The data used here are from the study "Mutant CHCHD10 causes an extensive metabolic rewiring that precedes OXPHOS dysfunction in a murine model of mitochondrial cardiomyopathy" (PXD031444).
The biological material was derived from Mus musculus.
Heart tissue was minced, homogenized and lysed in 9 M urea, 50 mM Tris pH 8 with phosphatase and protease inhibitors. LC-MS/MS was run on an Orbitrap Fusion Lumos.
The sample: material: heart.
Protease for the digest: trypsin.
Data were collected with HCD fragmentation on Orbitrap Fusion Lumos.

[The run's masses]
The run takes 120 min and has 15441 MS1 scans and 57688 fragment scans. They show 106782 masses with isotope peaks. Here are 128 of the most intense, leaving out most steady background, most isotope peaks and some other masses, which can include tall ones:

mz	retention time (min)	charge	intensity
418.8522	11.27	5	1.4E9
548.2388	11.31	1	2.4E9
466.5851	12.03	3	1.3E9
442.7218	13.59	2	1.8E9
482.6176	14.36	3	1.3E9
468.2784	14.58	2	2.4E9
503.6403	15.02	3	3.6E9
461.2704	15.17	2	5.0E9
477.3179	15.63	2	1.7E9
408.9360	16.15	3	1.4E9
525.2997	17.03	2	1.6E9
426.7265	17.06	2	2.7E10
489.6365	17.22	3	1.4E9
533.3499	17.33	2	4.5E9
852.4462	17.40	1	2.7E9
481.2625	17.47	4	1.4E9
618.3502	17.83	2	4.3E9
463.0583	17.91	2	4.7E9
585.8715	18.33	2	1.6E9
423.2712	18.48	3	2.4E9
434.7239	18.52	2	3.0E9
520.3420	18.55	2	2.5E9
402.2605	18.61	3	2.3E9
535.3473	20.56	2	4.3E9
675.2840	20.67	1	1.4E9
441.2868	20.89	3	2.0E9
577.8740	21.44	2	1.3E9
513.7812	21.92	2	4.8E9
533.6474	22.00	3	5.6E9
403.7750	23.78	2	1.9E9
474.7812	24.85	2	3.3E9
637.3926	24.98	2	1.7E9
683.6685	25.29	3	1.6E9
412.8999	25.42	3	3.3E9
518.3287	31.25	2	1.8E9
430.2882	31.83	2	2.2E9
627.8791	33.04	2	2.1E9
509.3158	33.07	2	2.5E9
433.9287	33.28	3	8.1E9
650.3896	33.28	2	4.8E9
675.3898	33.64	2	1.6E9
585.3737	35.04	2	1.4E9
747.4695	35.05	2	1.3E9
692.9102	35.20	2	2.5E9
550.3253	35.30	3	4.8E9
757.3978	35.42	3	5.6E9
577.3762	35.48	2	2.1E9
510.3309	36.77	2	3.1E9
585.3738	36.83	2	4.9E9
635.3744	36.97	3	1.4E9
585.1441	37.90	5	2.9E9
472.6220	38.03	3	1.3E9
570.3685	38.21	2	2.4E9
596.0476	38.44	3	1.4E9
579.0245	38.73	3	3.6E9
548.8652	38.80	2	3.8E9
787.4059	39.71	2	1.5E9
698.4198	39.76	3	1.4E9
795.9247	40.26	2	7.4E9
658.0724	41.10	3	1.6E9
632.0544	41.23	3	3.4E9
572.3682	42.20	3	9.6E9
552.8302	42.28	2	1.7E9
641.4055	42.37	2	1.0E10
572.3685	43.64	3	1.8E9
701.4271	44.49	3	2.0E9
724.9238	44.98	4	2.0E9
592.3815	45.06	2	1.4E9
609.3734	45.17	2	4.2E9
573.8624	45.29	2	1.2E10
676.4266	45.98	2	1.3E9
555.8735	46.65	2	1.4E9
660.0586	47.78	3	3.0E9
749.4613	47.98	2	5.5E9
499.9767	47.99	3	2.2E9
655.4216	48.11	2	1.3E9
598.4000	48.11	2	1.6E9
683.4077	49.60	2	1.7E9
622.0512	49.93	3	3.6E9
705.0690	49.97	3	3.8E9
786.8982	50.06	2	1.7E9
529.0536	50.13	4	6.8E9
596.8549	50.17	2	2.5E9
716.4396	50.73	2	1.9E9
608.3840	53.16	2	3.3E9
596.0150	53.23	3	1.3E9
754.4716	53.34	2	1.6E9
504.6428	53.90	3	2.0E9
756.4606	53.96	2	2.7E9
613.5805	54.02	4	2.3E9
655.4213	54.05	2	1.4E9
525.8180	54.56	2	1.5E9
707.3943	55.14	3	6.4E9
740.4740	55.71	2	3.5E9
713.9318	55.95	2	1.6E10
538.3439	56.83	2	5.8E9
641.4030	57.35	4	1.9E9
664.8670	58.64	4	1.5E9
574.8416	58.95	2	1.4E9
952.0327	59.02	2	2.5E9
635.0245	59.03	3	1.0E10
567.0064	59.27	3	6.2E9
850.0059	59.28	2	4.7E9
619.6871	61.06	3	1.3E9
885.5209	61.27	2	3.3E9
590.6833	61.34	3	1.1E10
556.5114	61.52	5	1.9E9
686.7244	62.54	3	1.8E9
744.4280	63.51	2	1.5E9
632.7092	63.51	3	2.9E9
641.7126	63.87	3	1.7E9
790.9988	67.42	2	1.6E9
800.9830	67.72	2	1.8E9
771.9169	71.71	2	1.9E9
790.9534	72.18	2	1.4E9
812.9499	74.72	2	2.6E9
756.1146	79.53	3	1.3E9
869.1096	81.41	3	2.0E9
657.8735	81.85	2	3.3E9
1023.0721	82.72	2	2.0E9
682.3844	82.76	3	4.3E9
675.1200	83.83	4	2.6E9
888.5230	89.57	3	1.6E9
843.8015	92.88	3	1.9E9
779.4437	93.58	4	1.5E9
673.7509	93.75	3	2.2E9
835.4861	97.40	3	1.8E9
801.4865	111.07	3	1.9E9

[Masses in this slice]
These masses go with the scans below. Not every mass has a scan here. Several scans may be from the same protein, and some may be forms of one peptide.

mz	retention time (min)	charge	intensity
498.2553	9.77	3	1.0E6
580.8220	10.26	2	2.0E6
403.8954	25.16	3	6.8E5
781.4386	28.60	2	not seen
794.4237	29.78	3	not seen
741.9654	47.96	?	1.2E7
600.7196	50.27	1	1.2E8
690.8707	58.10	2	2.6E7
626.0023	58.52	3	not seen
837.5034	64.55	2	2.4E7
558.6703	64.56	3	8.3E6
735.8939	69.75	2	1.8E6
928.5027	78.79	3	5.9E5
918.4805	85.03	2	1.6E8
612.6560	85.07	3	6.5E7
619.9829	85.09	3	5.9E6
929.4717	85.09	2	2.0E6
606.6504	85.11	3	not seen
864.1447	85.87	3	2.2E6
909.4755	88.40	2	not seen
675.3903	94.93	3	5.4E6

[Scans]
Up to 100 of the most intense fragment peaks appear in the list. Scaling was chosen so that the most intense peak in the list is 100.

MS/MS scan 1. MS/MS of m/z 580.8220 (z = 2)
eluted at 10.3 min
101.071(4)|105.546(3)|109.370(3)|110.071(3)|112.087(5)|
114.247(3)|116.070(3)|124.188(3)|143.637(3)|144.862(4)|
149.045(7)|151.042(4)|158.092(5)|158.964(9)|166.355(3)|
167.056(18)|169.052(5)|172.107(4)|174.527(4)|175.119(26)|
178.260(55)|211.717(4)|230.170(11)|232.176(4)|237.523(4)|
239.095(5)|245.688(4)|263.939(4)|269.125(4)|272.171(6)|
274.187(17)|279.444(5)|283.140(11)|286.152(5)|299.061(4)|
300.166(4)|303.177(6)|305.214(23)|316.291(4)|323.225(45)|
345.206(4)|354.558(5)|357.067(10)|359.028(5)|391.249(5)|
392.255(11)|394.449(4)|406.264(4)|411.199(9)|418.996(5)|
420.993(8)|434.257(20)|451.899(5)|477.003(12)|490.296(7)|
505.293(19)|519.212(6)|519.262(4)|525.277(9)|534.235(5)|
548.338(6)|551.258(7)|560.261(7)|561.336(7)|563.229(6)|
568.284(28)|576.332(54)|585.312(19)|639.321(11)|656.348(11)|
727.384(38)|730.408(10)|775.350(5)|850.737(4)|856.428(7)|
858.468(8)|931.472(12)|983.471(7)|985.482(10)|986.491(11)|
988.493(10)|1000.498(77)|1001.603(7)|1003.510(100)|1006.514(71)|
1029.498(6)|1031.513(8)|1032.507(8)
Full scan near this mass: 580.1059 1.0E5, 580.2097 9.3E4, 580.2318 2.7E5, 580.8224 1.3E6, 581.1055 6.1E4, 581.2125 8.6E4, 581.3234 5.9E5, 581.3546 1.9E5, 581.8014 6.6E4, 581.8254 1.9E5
Proposed sequence: (tmtpro)-EAAPGQQR (firm)
Identified fragments: immonium Q 101.07, immonium R-17 112.09, y1-17 158.09, y1 175.12, int(PGQ) 283.14, y2-17 286.15, y2 303.18, whole tag 305.21, a1 406.26, int(PGQQ) 411.20, b1 434.26, b2 505.29, a3 548.34, y5-17 568.28, b3 576.33, y5 585.31, y6-17 639.32, y6 656.35, y7 727.38, b5 730.41, b6 858.47

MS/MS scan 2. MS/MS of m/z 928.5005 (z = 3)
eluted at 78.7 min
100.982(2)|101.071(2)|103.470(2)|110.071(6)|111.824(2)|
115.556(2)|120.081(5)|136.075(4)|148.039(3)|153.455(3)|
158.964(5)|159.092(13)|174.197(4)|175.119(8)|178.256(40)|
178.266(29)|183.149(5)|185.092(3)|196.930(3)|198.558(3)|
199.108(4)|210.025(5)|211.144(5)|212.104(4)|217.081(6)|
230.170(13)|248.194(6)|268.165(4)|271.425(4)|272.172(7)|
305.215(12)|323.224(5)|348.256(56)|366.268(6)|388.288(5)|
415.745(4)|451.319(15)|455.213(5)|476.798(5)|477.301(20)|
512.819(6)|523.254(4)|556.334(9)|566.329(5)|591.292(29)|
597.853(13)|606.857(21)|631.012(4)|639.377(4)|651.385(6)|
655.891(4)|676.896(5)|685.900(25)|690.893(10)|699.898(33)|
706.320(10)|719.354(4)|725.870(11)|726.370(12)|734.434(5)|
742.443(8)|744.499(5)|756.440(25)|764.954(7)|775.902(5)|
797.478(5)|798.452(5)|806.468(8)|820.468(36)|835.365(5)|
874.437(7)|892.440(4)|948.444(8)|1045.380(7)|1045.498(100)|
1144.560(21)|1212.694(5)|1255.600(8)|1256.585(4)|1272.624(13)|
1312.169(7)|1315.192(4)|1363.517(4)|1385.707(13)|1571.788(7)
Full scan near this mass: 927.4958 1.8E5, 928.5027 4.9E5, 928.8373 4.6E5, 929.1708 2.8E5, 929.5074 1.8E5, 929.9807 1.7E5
Proposed sequence: (tmtpro)-TK(tmtpro)DASTWIQVPLEDTMSPR (firm)
Identified fragments: immonium Q 101.07, immonium W 159.09, y1 175.12, int(PL-28) 183.15, int(SP) 185.09, int(PL) 211.14, int(DT) 217.08, y2 272.17, whole tag 305.22, int(PLED) 455.21, b3^2 477.30, b4^2 512.82, y9^2 523.25, b5^2 556.33, y5 591.29, b6-18^2 597.85, b6^2 606.86, b7-18^2 690.89, b7^2 699.90, y6 706.32, b8^2 756.44, b9^2 820.47, y7 835.37, y8 948.44, y9 1045.50, y10 1144.56, y11-17 1255.60, y11 1272.62, y12 1385.71, y13 1571.79

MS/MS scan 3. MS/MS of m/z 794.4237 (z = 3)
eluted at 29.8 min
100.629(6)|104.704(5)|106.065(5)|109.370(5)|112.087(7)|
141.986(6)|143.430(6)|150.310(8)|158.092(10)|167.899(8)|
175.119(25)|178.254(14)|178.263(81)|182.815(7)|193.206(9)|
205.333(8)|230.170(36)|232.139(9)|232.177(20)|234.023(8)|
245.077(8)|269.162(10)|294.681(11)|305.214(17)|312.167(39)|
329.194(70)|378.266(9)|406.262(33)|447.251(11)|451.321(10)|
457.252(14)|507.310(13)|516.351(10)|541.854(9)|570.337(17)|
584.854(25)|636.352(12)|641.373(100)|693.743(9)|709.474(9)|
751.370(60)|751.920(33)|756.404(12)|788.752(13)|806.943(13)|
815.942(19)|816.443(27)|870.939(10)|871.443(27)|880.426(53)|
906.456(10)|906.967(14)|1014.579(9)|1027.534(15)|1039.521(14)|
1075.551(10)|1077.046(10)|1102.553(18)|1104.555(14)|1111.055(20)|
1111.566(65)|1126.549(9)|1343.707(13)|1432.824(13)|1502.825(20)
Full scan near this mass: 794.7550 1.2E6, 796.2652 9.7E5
Proposed sequence: (tmtpro)-TTEDEPSEK(tmtpro)DALQPGR (firm)
Identified fragments: immonium R-17 112.09, y1-17 158.09, y1 175.12, y2 232.14, int(ED) 245.08, whole tag 305.21, y3-17 312.17, y3 329.19, a1 378.27, b1 406.26, y4 457.25, b2 507.31, y5 570.34, b3 636.35, y6 641.37, b4 751.37, y7 756.40, precursor-17^3 788.75, y12-18^2 806.94, y12^2 815.94, y12^2 M+1 816.44, b10^2 870.94, b5 880.43, b11^2 906.46, b14^2 1075.55

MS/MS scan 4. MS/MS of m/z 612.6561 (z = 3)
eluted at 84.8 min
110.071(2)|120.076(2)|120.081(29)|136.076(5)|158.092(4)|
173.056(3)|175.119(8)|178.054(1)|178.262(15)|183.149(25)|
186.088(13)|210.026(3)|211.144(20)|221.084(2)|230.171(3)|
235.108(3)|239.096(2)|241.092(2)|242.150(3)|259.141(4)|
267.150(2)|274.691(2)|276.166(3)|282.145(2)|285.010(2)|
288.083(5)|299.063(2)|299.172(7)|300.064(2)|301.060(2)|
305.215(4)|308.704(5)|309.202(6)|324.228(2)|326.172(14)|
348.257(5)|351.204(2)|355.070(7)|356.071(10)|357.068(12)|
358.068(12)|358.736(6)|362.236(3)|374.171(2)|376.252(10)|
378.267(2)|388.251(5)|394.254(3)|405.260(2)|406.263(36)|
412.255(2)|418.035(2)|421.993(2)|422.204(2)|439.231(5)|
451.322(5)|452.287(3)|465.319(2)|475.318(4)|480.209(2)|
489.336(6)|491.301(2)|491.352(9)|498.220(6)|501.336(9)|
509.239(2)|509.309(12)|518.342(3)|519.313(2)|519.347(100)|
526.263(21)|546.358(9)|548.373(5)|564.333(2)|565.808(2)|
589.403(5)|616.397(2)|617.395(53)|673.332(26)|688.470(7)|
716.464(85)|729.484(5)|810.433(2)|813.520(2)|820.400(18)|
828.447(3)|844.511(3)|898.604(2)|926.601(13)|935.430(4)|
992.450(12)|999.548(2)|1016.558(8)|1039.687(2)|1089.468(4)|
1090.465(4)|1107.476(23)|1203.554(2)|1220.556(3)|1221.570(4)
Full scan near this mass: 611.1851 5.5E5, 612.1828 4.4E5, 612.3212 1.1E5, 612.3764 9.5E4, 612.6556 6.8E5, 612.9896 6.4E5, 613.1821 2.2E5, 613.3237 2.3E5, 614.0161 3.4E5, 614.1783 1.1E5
Proposed sequence: (tmtpro)-TIPIDGDFFSYTR (firm)
Identified fragments: immonium F 120.08, immonium Y 136.08, y1-17 158.09, int(DG) 173.06, y1 175.12, int(IP-28) 183.15, int(IP) 211.14, int(FS) 235.11, y2-17 259.14, y2 276.17, int(DGD) 288.08, whole tag 305.22, int(IPI) 324.23, int(PID) 326.17, a1 378.27, b1 406.26, y3-17 422.20, y3 439.23, a2 491.35, int(PIDGD) 498.22, b2-18 501.34, y4-17 509.24, b2 519.35, y4 526.26, b3 616.40, y5 673.33, b4 729.48, y6 820.40, b5 844.51, y7 935.43, y8 992.45, b7 1016.56, y9-18 1089.47, y9-18 M+1 1090.47, y9 1107.48, y10 1220.56, y10 M+1 1221.57

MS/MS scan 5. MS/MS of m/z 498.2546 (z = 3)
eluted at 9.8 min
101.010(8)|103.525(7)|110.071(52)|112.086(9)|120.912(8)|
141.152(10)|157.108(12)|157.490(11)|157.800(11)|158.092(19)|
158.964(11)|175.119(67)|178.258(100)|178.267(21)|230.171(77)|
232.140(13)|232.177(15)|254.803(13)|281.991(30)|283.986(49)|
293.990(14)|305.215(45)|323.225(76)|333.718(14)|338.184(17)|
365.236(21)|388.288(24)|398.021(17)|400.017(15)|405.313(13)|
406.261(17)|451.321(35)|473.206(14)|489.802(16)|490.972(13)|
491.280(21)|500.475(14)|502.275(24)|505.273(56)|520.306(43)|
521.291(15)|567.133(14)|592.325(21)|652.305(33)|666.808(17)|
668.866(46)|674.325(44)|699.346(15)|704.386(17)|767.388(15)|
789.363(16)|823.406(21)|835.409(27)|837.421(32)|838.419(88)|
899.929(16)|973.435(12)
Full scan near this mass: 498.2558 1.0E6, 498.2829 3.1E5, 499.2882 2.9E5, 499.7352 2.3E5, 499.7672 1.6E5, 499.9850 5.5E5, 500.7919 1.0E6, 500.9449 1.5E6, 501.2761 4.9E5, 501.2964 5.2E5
Proposed sequence: (tmtpro)-TNPSHGQEYR (firm)
Identified fragments: immonium H 110.07, immonium R-17 112.09, y1-18 157.11, y1-17 158.09, y1 175.12, whole tag 305.22, y2 338.18, b1 406.26, b2 520.31, y5 652.31, b4 704.39, y6 789.36, y8 973.44

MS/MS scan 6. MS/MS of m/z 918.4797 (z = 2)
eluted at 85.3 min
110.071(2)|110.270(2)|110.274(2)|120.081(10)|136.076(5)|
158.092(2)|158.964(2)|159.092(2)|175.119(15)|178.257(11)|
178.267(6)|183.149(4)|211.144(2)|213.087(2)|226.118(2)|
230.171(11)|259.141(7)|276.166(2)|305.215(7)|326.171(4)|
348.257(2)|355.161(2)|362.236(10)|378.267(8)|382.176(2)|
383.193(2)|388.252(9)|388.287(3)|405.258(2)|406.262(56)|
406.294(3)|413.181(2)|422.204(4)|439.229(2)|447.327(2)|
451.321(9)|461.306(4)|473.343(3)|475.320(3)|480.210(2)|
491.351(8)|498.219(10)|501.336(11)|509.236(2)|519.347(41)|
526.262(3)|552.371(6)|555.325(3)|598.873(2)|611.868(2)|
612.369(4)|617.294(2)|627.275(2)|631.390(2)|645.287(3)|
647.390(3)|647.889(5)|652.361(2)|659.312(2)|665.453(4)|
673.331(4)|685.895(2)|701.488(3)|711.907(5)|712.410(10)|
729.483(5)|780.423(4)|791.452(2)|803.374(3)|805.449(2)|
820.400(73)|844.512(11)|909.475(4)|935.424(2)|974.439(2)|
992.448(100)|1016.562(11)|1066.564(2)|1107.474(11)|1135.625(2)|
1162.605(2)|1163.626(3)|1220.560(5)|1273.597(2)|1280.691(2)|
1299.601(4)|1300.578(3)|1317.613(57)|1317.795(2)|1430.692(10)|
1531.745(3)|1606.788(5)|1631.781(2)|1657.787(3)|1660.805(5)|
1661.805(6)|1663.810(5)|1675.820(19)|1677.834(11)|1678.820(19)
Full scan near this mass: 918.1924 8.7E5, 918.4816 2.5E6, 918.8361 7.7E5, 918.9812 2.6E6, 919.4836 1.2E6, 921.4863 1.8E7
The same neutral mass as scan 4, at another charge and at about the same time. Shared peaks include scan 4's y3, y4, y5, y6, y7, y8, y9 and y10.
Proposed sequence: (tmtpro)-TIPIDGDFFSYTR (firm)
Identified fragments: immonium F 120.08, immonium Y 136.08, y1-17 158.09, y1 175.12, int(IP-28) 183.15, int(IP) 211.14, y2-17 259.14, y2 276.17, whole tag 305.22, int(PID) 326.17, a1 378.27, int(FFS) 382.18, int(PIDG) 383.19, b1 406.26, y3-17 422.20, y3 439.23, a2 491.35, int(PIDGD) 498.22, b2-18 501.34, y4-17 509.24, b2 519.35, y4 526.26, int(PIDGDF) 645.29, y11^2 659.31, y5 673.33, a4 701.49, b4 729.48, y6-17 803.37, y6 820.40, b5 844.51, precursor-18^2 909.48, y7 935.42, y8-18 974.44, y8 992.45, b7 1016.56, y9 1107.47, a8 1135.63, b8 1163.63, y10 1220.56, y11-18 1299.60, y11-17 1300.58, y11 1317.61, y12 1430.69

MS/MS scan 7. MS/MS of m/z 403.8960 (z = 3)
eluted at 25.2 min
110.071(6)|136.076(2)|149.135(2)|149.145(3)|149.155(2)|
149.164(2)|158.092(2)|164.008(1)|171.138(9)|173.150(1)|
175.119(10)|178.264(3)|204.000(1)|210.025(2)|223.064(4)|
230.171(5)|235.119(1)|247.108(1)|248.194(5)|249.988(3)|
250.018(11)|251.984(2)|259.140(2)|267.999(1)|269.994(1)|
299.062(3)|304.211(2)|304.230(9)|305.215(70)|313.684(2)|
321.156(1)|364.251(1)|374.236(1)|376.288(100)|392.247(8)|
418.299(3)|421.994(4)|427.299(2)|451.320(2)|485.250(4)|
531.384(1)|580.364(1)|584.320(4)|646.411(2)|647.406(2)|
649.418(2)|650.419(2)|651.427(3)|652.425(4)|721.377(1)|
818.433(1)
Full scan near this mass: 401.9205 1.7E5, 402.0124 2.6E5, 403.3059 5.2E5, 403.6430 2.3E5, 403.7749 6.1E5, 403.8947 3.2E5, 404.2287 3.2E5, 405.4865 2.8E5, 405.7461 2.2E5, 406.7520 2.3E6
Proposed sequence: (tmtpro)-SPHVFYR (good)
Identified fragments: immonium H 110.07, immonium Y 136.08, y1-17 158.09, y1 175.12, whole tag 305.22, b3^2 313.68, y2-17 321.16, a1 364.25, b1 392.25, y3 485.25, y4 584.32, y5 721.38, y6 818.43

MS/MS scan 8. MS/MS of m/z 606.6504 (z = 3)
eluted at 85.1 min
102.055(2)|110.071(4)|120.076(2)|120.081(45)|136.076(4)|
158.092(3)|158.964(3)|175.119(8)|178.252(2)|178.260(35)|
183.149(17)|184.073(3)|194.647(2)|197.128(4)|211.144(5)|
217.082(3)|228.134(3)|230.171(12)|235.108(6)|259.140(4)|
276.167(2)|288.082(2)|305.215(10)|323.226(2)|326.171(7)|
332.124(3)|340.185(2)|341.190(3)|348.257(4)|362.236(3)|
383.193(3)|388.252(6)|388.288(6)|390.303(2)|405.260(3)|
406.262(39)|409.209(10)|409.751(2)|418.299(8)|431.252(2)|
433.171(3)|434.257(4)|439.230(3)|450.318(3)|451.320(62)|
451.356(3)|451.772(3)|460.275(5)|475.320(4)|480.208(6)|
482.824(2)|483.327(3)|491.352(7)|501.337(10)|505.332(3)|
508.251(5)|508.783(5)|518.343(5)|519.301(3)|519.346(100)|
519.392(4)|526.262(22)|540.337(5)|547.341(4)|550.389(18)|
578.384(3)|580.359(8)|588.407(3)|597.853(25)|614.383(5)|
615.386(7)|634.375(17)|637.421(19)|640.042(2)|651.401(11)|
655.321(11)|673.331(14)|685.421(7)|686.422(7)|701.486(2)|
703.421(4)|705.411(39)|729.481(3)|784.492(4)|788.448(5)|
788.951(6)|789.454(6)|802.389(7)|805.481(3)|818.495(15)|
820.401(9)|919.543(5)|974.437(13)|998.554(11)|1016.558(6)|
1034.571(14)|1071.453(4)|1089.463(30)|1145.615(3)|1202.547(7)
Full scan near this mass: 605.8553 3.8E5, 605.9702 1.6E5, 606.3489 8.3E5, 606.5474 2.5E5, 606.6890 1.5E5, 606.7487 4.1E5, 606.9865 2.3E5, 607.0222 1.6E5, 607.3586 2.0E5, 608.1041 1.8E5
Against scan 6, the neutral mass is about 18.02 Da lighter. Shared peaks include scan 6's b2, b4, y1, y2, y3, y4, y5 and y6. Moved by the same mass: scan 6's b7 to 998.55, b8 to 1145.62, y8 to 974.44, y9 to 1089.46, y10 to 1202.55.
Proposed sequence: (tmtpro)-TIPIDGD(-h2o)FFSYTR (fair)
Identified fragments: immonium F 120.08, immonium Y 136.08, y1-17 158.09, y1 175.12, int(IP-28) 183.15, int(IP) 211.14, int(FS) 235.11, y2-17 259.14, y2 276.17, whole tag 305.22, int(PID) 326.17, int(PIDG) 383.19, b1 406.26, y3 439.23, int(PIDGD(-h2o)) 480.21, a2 491.35, b2-18 501.34, y4-18 508.25, b2 519.35, y4 526.26, a3 588.41, y5-18 655.32, y5 673.33, a4 701.49, b4 729.48, y6-18 802.39, y6 820.40, y8 974.44, b7 998.55, y9-18 1071.45, y9 1089.46, b8 1145.62, y10 1202.55

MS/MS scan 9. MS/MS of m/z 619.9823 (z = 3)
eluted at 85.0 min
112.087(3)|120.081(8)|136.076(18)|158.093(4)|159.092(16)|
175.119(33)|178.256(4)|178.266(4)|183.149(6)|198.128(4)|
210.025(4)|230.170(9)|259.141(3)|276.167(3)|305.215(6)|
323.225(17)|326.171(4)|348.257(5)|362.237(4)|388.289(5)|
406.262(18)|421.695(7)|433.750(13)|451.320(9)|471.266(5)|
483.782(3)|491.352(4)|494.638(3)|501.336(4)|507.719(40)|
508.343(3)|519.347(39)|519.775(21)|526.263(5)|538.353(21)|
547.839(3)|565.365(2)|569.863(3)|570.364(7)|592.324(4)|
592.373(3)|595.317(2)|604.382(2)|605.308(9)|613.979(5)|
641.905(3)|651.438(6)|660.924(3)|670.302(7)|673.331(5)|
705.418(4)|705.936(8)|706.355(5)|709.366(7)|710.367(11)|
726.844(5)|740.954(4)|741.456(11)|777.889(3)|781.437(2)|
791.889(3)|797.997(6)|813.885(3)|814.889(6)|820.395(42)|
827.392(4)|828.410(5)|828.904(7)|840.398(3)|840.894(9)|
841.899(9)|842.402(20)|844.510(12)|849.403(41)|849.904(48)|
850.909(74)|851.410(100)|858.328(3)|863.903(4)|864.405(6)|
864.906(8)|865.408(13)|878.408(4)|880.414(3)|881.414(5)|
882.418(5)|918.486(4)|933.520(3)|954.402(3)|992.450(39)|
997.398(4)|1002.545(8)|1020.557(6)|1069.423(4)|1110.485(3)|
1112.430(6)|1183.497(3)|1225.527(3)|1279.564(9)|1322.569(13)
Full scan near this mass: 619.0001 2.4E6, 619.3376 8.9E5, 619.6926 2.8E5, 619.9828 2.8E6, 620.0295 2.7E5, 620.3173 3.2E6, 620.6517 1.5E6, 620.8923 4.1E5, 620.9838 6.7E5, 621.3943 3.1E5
Compared with scan 4, this peptide measures about 21.98 Da heavier. Recurring here: scan 4's b1, b2, y1, y2, y4, y5, y6 and y8.
Proposed sequence: (tmtpro)-TIPIDGDFFSYTR plus a sodium ion in place of a proton (+21.982 Da), site not determined (good)
Identified fragments: immonium R-17 112.09, immonium F 120.08, immonium Y 136.08, y1-17 158.09, y1 175.12, y2-17 259.14, y2 276.17, whole tag 305.22, b1 406.26, a2 491.35, b2-18 501.34, b2 519.35, y4 526.26, precursor-18^3 613.98, y11^2 670.30, y5 673.33, y12^2 726.84, y6 820.40, y8 992.45, y9-17 1112.43, y11-17 1322.57

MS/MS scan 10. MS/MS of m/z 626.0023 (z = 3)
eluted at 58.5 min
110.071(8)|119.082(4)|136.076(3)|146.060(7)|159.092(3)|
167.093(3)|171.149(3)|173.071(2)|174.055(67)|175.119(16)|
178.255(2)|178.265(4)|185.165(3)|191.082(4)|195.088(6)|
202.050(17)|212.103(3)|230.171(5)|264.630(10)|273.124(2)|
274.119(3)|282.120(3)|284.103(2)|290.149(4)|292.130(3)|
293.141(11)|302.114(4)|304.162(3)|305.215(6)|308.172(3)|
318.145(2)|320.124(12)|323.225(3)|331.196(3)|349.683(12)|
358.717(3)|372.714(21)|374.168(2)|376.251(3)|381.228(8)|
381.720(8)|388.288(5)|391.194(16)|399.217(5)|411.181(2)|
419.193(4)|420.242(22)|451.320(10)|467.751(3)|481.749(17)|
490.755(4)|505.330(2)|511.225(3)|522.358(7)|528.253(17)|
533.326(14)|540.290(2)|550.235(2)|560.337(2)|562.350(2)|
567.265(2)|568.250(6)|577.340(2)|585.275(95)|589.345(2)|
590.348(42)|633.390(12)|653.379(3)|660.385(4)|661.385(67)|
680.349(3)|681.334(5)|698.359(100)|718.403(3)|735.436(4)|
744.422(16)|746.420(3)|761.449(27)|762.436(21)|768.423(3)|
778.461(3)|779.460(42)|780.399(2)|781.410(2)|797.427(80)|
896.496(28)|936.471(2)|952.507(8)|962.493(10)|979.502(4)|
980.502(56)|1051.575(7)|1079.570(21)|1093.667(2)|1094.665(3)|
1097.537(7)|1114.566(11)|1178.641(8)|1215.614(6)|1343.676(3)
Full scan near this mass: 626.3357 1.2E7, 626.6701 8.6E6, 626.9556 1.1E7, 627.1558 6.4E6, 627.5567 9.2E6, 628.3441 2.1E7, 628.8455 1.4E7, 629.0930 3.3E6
Proposed sequence: (tmtpro)-DLGATW(diox)VVLGHSER (good)
Identified fragments: immonium H 110.07, immonium W 159.09, int(GH-28) 167.09, y1 175.12, int(GH) 195.09, y4^2 264.63, int(GHS) 282.12, int(W(diox)V-28) 290.15, int(TW(diox)-28) 292.13, y5^2 293.14, int(TW(diox)-18) 302.11, y2 304.16, whole tag 305.22, int(LGH) 308.17, int(W(diox)V) 318.15, int(TW(diox)) 320.12, y6^2 349.68, y3-17 374.17, y3 391.19, y7^2 399.22, int(TW(diox)V) 419.19, b1 420.24, a2 505.33, y4-17 511.23, y4 528.25, b2 533.33, a3 562.35, y5-18 567.27, y5-17 568.25, y5 585.28, b3 590.35, a4 633.39, b4 661.39, y6-18 680.35, y6-17 681.33, y6 698.36, b5-18 744.42, b5 762.44, y7-17 780.40, y7 797.43, y8 896.50, a6 952.51, b6-18 962.49, b6 980.50, a7 1051.58, b7 1079.57, y9-17 1097.54, y9 1114.57, b8 1178.64, y10 1215.61, y12 1343.68

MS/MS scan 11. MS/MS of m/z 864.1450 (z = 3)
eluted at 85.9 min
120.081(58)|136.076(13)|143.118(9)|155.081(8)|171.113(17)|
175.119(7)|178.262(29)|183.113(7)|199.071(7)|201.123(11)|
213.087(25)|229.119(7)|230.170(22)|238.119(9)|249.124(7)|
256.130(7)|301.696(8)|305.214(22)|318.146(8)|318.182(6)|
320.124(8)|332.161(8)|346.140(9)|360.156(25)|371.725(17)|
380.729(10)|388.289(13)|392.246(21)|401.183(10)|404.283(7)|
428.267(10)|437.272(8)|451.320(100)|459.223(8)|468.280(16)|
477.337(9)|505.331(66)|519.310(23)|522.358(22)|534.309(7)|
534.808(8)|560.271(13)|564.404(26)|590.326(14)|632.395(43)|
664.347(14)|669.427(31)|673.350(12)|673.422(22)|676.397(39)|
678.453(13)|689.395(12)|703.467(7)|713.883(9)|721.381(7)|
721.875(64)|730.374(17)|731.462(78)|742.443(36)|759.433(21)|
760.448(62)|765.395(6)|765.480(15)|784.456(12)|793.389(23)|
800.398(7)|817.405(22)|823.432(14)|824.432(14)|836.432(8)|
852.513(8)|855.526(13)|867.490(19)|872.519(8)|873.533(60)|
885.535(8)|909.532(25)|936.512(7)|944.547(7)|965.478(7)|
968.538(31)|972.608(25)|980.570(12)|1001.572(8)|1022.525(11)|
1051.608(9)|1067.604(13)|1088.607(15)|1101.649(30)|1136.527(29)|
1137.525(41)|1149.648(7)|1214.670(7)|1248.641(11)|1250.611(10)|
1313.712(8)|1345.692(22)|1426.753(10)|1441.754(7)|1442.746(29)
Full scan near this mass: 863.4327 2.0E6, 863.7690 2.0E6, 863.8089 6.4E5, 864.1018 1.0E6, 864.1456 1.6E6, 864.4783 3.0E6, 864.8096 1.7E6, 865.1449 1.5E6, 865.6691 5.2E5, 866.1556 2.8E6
Proposed sequence: VAFTGSTEVGHLIQVAAGSSNLK(tmtpro) (good)
Identified fragments: immonium F 120.08, a2 143.12, b2 171.11, whole tag 305.21, b3 318.18, y1 451.32, y2 564.40, y3 678.45, y4 765.48, y5 852.51, y6 909.53, y7 980.57, y8 1051.61

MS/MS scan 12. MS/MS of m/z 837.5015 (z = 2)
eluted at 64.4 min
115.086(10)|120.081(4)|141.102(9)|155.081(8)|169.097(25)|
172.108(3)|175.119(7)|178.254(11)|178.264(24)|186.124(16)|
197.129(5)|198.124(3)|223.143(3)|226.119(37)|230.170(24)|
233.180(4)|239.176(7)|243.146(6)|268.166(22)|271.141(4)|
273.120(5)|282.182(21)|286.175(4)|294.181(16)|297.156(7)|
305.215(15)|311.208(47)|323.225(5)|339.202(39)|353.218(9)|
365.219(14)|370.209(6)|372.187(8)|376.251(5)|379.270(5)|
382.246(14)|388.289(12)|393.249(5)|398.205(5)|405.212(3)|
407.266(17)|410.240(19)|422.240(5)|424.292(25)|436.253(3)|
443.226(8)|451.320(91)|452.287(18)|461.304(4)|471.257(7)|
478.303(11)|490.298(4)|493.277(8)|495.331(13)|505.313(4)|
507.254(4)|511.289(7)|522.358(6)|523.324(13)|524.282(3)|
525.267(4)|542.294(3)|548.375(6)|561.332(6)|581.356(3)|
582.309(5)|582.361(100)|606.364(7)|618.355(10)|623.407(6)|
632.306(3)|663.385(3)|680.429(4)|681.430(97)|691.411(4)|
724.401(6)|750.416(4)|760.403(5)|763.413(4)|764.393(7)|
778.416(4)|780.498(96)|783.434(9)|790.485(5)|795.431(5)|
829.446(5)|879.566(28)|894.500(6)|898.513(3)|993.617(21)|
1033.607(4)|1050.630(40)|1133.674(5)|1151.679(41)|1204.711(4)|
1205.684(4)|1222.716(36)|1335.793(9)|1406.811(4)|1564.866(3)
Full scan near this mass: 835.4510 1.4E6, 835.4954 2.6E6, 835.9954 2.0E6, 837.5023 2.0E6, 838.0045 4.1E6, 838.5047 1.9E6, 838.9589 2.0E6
Proposed sequence: LGPALATGNVVVMK(tmtpro) (firm)
Identified fragments: int(PA-28) 141.10, int(GP) 155.08, int(PA) 169.10, int(GPA) 226.12, b3 268.17, int(GNV) 271.14, int(TGN) 273.12, int(PAL) 282.18, int(LAT) 286.18, whole tag 305.22, a4 311.21, b4 339.20, int(PALA) 353.22, int(GNVV) 370.21, int(TGNV) 372.19, a5 424.29, y1 451.32, b5 452.29, a6 495.33, b6-18 505.31, int(PALATG) 511.29, b6 523.32, y2 582.36, b7-18 606.36, b8-18 663.39, y3 681.43, b9-17 778.42, y4 780.50, b9 795.43, y5 879.57, b10 894.50, y6 993.62, y7-17 1033.61, y7 1050.63, y8-18 1133.67, y8 1151.68, y9-18 1204.71, y9 1222.72, y10 1335.79

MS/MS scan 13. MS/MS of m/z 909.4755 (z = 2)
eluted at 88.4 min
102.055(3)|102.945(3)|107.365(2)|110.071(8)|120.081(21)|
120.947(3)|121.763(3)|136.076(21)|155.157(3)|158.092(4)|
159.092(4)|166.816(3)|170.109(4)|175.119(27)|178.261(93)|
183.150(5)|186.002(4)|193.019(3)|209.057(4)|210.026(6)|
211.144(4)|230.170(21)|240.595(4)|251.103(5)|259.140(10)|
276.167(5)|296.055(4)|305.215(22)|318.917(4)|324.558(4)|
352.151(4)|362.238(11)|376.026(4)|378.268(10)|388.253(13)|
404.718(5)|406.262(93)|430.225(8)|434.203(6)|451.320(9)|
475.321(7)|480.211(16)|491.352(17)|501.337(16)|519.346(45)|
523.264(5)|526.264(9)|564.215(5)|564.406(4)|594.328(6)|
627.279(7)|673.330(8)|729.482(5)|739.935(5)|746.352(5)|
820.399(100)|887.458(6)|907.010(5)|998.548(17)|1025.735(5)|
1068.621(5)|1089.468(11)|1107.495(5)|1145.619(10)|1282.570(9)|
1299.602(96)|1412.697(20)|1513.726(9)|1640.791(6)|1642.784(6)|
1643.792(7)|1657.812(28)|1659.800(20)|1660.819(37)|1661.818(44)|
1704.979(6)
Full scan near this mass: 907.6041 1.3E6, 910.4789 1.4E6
Proposed sequence: (tmtpro)-TIPID(-h2o)GDFFSYTR (tentative); else (tmtpro)-TIPIDGD(-h2o)FFSYTR (tentative)
Identified fragments, assuming the first: immonium F 120.08, immonium Y 136.08, y1-17 158.09, y1 175.12, int(IP-28) 183.15, int(IP) 211.14, int(SY) 251.10, y2-17 259.14, y2 276.17, whole tag 305.22, int(SYT) 352.15, a1 378.27, b1 406.26, int(PID(-h2o)GD) 480.21, a2 491.35, b2-18 501.34, b2 519.35, y4 526.26, int(PID(-h2o)GDF) 627.28, y5 673.33, b4 729.48, y6 820.40, b7 998.55, y9 1089.47, b8 1145.62, y11-17 1282.57, y11 1299.60, y12 1412.70

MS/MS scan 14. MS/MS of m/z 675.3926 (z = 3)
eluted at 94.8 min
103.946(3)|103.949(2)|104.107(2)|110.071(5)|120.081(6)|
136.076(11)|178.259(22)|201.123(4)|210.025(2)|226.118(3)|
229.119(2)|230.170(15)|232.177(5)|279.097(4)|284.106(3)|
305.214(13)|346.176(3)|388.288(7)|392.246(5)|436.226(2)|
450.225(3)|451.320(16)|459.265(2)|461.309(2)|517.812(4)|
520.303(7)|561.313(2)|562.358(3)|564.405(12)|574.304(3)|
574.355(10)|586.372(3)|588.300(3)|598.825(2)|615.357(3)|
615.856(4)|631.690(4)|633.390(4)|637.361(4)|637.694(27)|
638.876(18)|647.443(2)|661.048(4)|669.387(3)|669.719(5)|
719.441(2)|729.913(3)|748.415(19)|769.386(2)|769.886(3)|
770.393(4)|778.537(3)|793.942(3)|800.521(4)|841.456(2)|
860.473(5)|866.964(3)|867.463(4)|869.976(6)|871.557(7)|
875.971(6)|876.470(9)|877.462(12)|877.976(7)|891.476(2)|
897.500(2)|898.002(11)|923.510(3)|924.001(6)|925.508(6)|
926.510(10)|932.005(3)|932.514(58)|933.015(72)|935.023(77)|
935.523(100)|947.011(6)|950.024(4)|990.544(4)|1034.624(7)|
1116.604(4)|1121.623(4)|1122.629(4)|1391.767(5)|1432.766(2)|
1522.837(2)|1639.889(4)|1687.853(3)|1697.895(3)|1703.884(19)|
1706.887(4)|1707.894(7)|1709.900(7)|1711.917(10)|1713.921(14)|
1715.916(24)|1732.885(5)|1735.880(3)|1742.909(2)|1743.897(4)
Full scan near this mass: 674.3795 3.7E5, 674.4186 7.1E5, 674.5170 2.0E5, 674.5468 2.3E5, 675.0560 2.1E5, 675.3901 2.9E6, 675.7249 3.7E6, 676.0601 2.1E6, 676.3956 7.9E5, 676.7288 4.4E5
Proposed sequence: (tmtpro)-SQIEDLNENLLK(tmtpro) (good)
Identified fragments: whole tag 305.21, b1 392.25, y1 451.32, y6^2 517.81, b2 520.30, y2 564.41, y7^2 574.36, b3 633.39, precursor-18^3 669.39, precursor-17^3 669.72, b5 877.46, b6 990.54, y6 1034.62, y9 1391.77

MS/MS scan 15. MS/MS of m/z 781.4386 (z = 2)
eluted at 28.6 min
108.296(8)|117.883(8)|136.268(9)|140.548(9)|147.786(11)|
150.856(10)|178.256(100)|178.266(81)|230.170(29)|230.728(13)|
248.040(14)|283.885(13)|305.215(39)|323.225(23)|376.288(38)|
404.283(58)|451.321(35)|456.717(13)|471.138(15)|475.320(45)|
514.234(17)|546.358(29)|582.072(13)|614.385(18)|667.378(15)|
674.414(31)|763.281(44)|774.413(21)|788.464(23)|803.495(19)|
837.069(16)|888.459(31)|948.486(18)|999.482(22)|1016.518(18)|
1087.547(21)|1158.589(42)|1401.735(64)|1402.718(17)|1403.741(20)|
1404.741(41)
Proposed sequence: (tmtpro)-VAAQNC(cam)YK(tmtpro) (firm)
Identified fragments: whole tag 305.22, a1 376.29, b1 404.28, y1 451.32, b2 475.32, b3 546.36, y2 614.39, b4 674.41, y3 774.41, b5 788.46, y4 888.46, b6 948.49, y5-17 999.48, y5 1016.52, y6 1087.55, y7 1158.59

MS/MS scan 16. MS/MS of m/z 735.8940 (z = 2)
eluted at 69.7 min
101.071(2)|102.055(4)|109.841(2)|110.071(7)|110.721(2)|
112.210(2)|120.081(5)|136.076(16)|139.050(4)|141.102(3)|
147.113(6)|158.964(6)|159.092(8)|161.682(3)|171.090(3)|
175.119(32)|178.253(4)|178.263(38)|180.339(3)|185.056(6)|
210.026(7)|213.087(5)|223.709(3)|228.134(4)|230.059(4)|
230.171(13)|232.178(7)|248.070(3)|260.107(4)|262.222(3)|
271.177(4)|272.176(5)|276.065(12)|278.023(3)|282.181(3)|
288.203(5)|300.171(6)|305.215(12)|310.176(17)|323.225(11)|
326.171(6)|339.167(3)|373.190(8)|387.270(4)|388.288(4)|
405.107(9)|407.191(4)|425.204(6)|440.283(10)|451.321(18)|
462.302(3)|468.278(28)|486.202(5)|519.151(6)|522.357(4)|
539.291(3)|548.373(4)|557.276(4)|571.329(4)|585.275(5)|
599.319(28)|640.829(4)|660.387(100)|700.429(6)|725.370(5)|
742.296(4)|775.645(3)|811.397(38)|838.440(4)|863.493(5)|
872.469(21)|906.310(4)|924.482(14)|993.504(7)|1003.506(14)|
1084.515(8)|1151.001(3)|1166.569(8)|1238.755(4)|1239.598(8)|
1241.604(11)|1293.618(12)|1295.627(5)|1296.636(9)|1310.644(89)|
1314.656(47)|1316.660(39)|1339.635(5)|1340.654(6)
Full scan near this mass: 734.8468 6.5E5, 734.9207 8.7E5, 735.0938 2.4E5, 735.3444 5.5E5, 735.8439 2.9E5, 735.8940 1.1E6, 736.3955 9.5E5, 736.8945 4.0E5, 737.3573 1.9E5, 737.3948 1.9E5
Proposed sequence: (tmtpro)-YMPDIC(cam)VIR (firm)
Identified fragments: immonium Y 136.08, y1 175.12, y2-17 271.18, y2 288.20, whole tag 305.22, int(PDI) 326.17, int(IC(cam)V) 373.19, y3 387.27, a1 440.28, b1 468.28, int(PDIC(cam)) 486.20, a2 571.33, b2 599.32, y5 660.39, b4 811.40, y7 872.47, b5 924.48, y8 1003.51, b6 1084.52

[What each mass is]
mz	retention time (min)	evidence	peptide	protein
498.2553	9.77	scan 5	(tmtpro)-TNPSHGQEYR	Il6st
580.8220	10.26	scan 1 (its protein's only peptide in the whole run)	(tmtpro)-EAAPGQQR	Ciao3 (rests on one peptide)
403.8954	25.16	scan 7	(tmtpro)-SPHVFYR	Usp9x
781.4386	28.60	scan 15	(tmtpro)-VAAQNC(cam)YK(tmtpro)	Tpi1
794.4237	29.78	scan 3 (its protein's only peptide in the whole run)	(tmtpro)-TTEDEPSEK(tmtpro)DALQPGR	Fbp2 (rests on one peptide)
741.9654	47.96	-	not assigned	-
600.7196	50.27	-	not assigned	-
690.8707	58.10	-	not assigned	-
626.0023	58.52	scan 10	(tmtpro)-DLGATW(diox)VVLGHSER	Tpi1
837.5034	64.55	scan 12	LGPALATGNVVVMK(tmtpro)	Aldh2
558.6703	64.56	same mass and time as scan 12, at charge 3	LGPALATGNVVVMK(tmtpro)	Aldh2
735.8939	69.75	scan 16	(tmtpro)-YMPDIC(cam)VIR	Usp9x
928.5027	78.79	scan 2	(tmtpro)-TK(tmtpro)DASTWIQVPLEDTMSPR	Il6st
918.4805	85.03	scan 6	(tmtpro)-TIPIDGDFFSYTR	Aldh2
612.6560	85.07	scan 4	(tmtpro)-TIPIDGDFFSYTR	Aldh2
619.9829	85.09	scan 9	(tmtpro)-TIPIDGDFFSYTR + a sodium ion in place of a proton (+21.982 Da) (site open)	Aldh2
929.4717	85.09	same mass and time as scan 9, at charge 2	(tmtpro)-TIPIDGDFFSYTR and a sodium ion in place of a proton (+21.982 Da), position not fixed by the fragments	Aldh2
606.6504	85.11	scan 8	(tmtpro)-TIPIDGD(-h2o)FFSYTR (uncertain)	Aldh2, if the peptide is right
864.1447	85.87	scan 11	VAFTGSTEVGHLIQVAAGSSNLK(tmtpro)	Aldh2
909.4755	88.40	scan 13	(tmtpro)-TIPID(-h2o)GDFFSYTR (site uncertain)	Aldh2
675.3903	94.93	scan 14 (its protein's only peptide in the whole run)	(tmtpro)-SQIEDLNENLLK(tmtpro)	Cep290 (rests on one peptide)

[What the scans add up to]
- Scans 2 and 5: 2 peptides of Interleukin-6 receptor subunit beta (Il6st, Q00560). These scans cover residues 261-279 and 334-343 of its 917 residues.
- Scans 4, 6, 9, 11, 12 and 13: 3 peptides of Aldehyde dehydrogenase, mitochondrial (Aldh2, P47738). These scans cover residues 162-174, 198-211 and 260-282 of its 519 residues. Scan 8 may belong here too.
- Scans 7 and 16: 2 peptides of Ubiquitin carboxyl-terminal hydrolase 9X (Usp9x, P70398). These scans cover residues 593-599 and 1232-1240 of its 2559 residues.
- Scans 10 and 15: 2 peptides of Triosephosphate isomerase (Tpi1, P17751). These scans cover residues 62-69 and 86-99 of its 249 residues.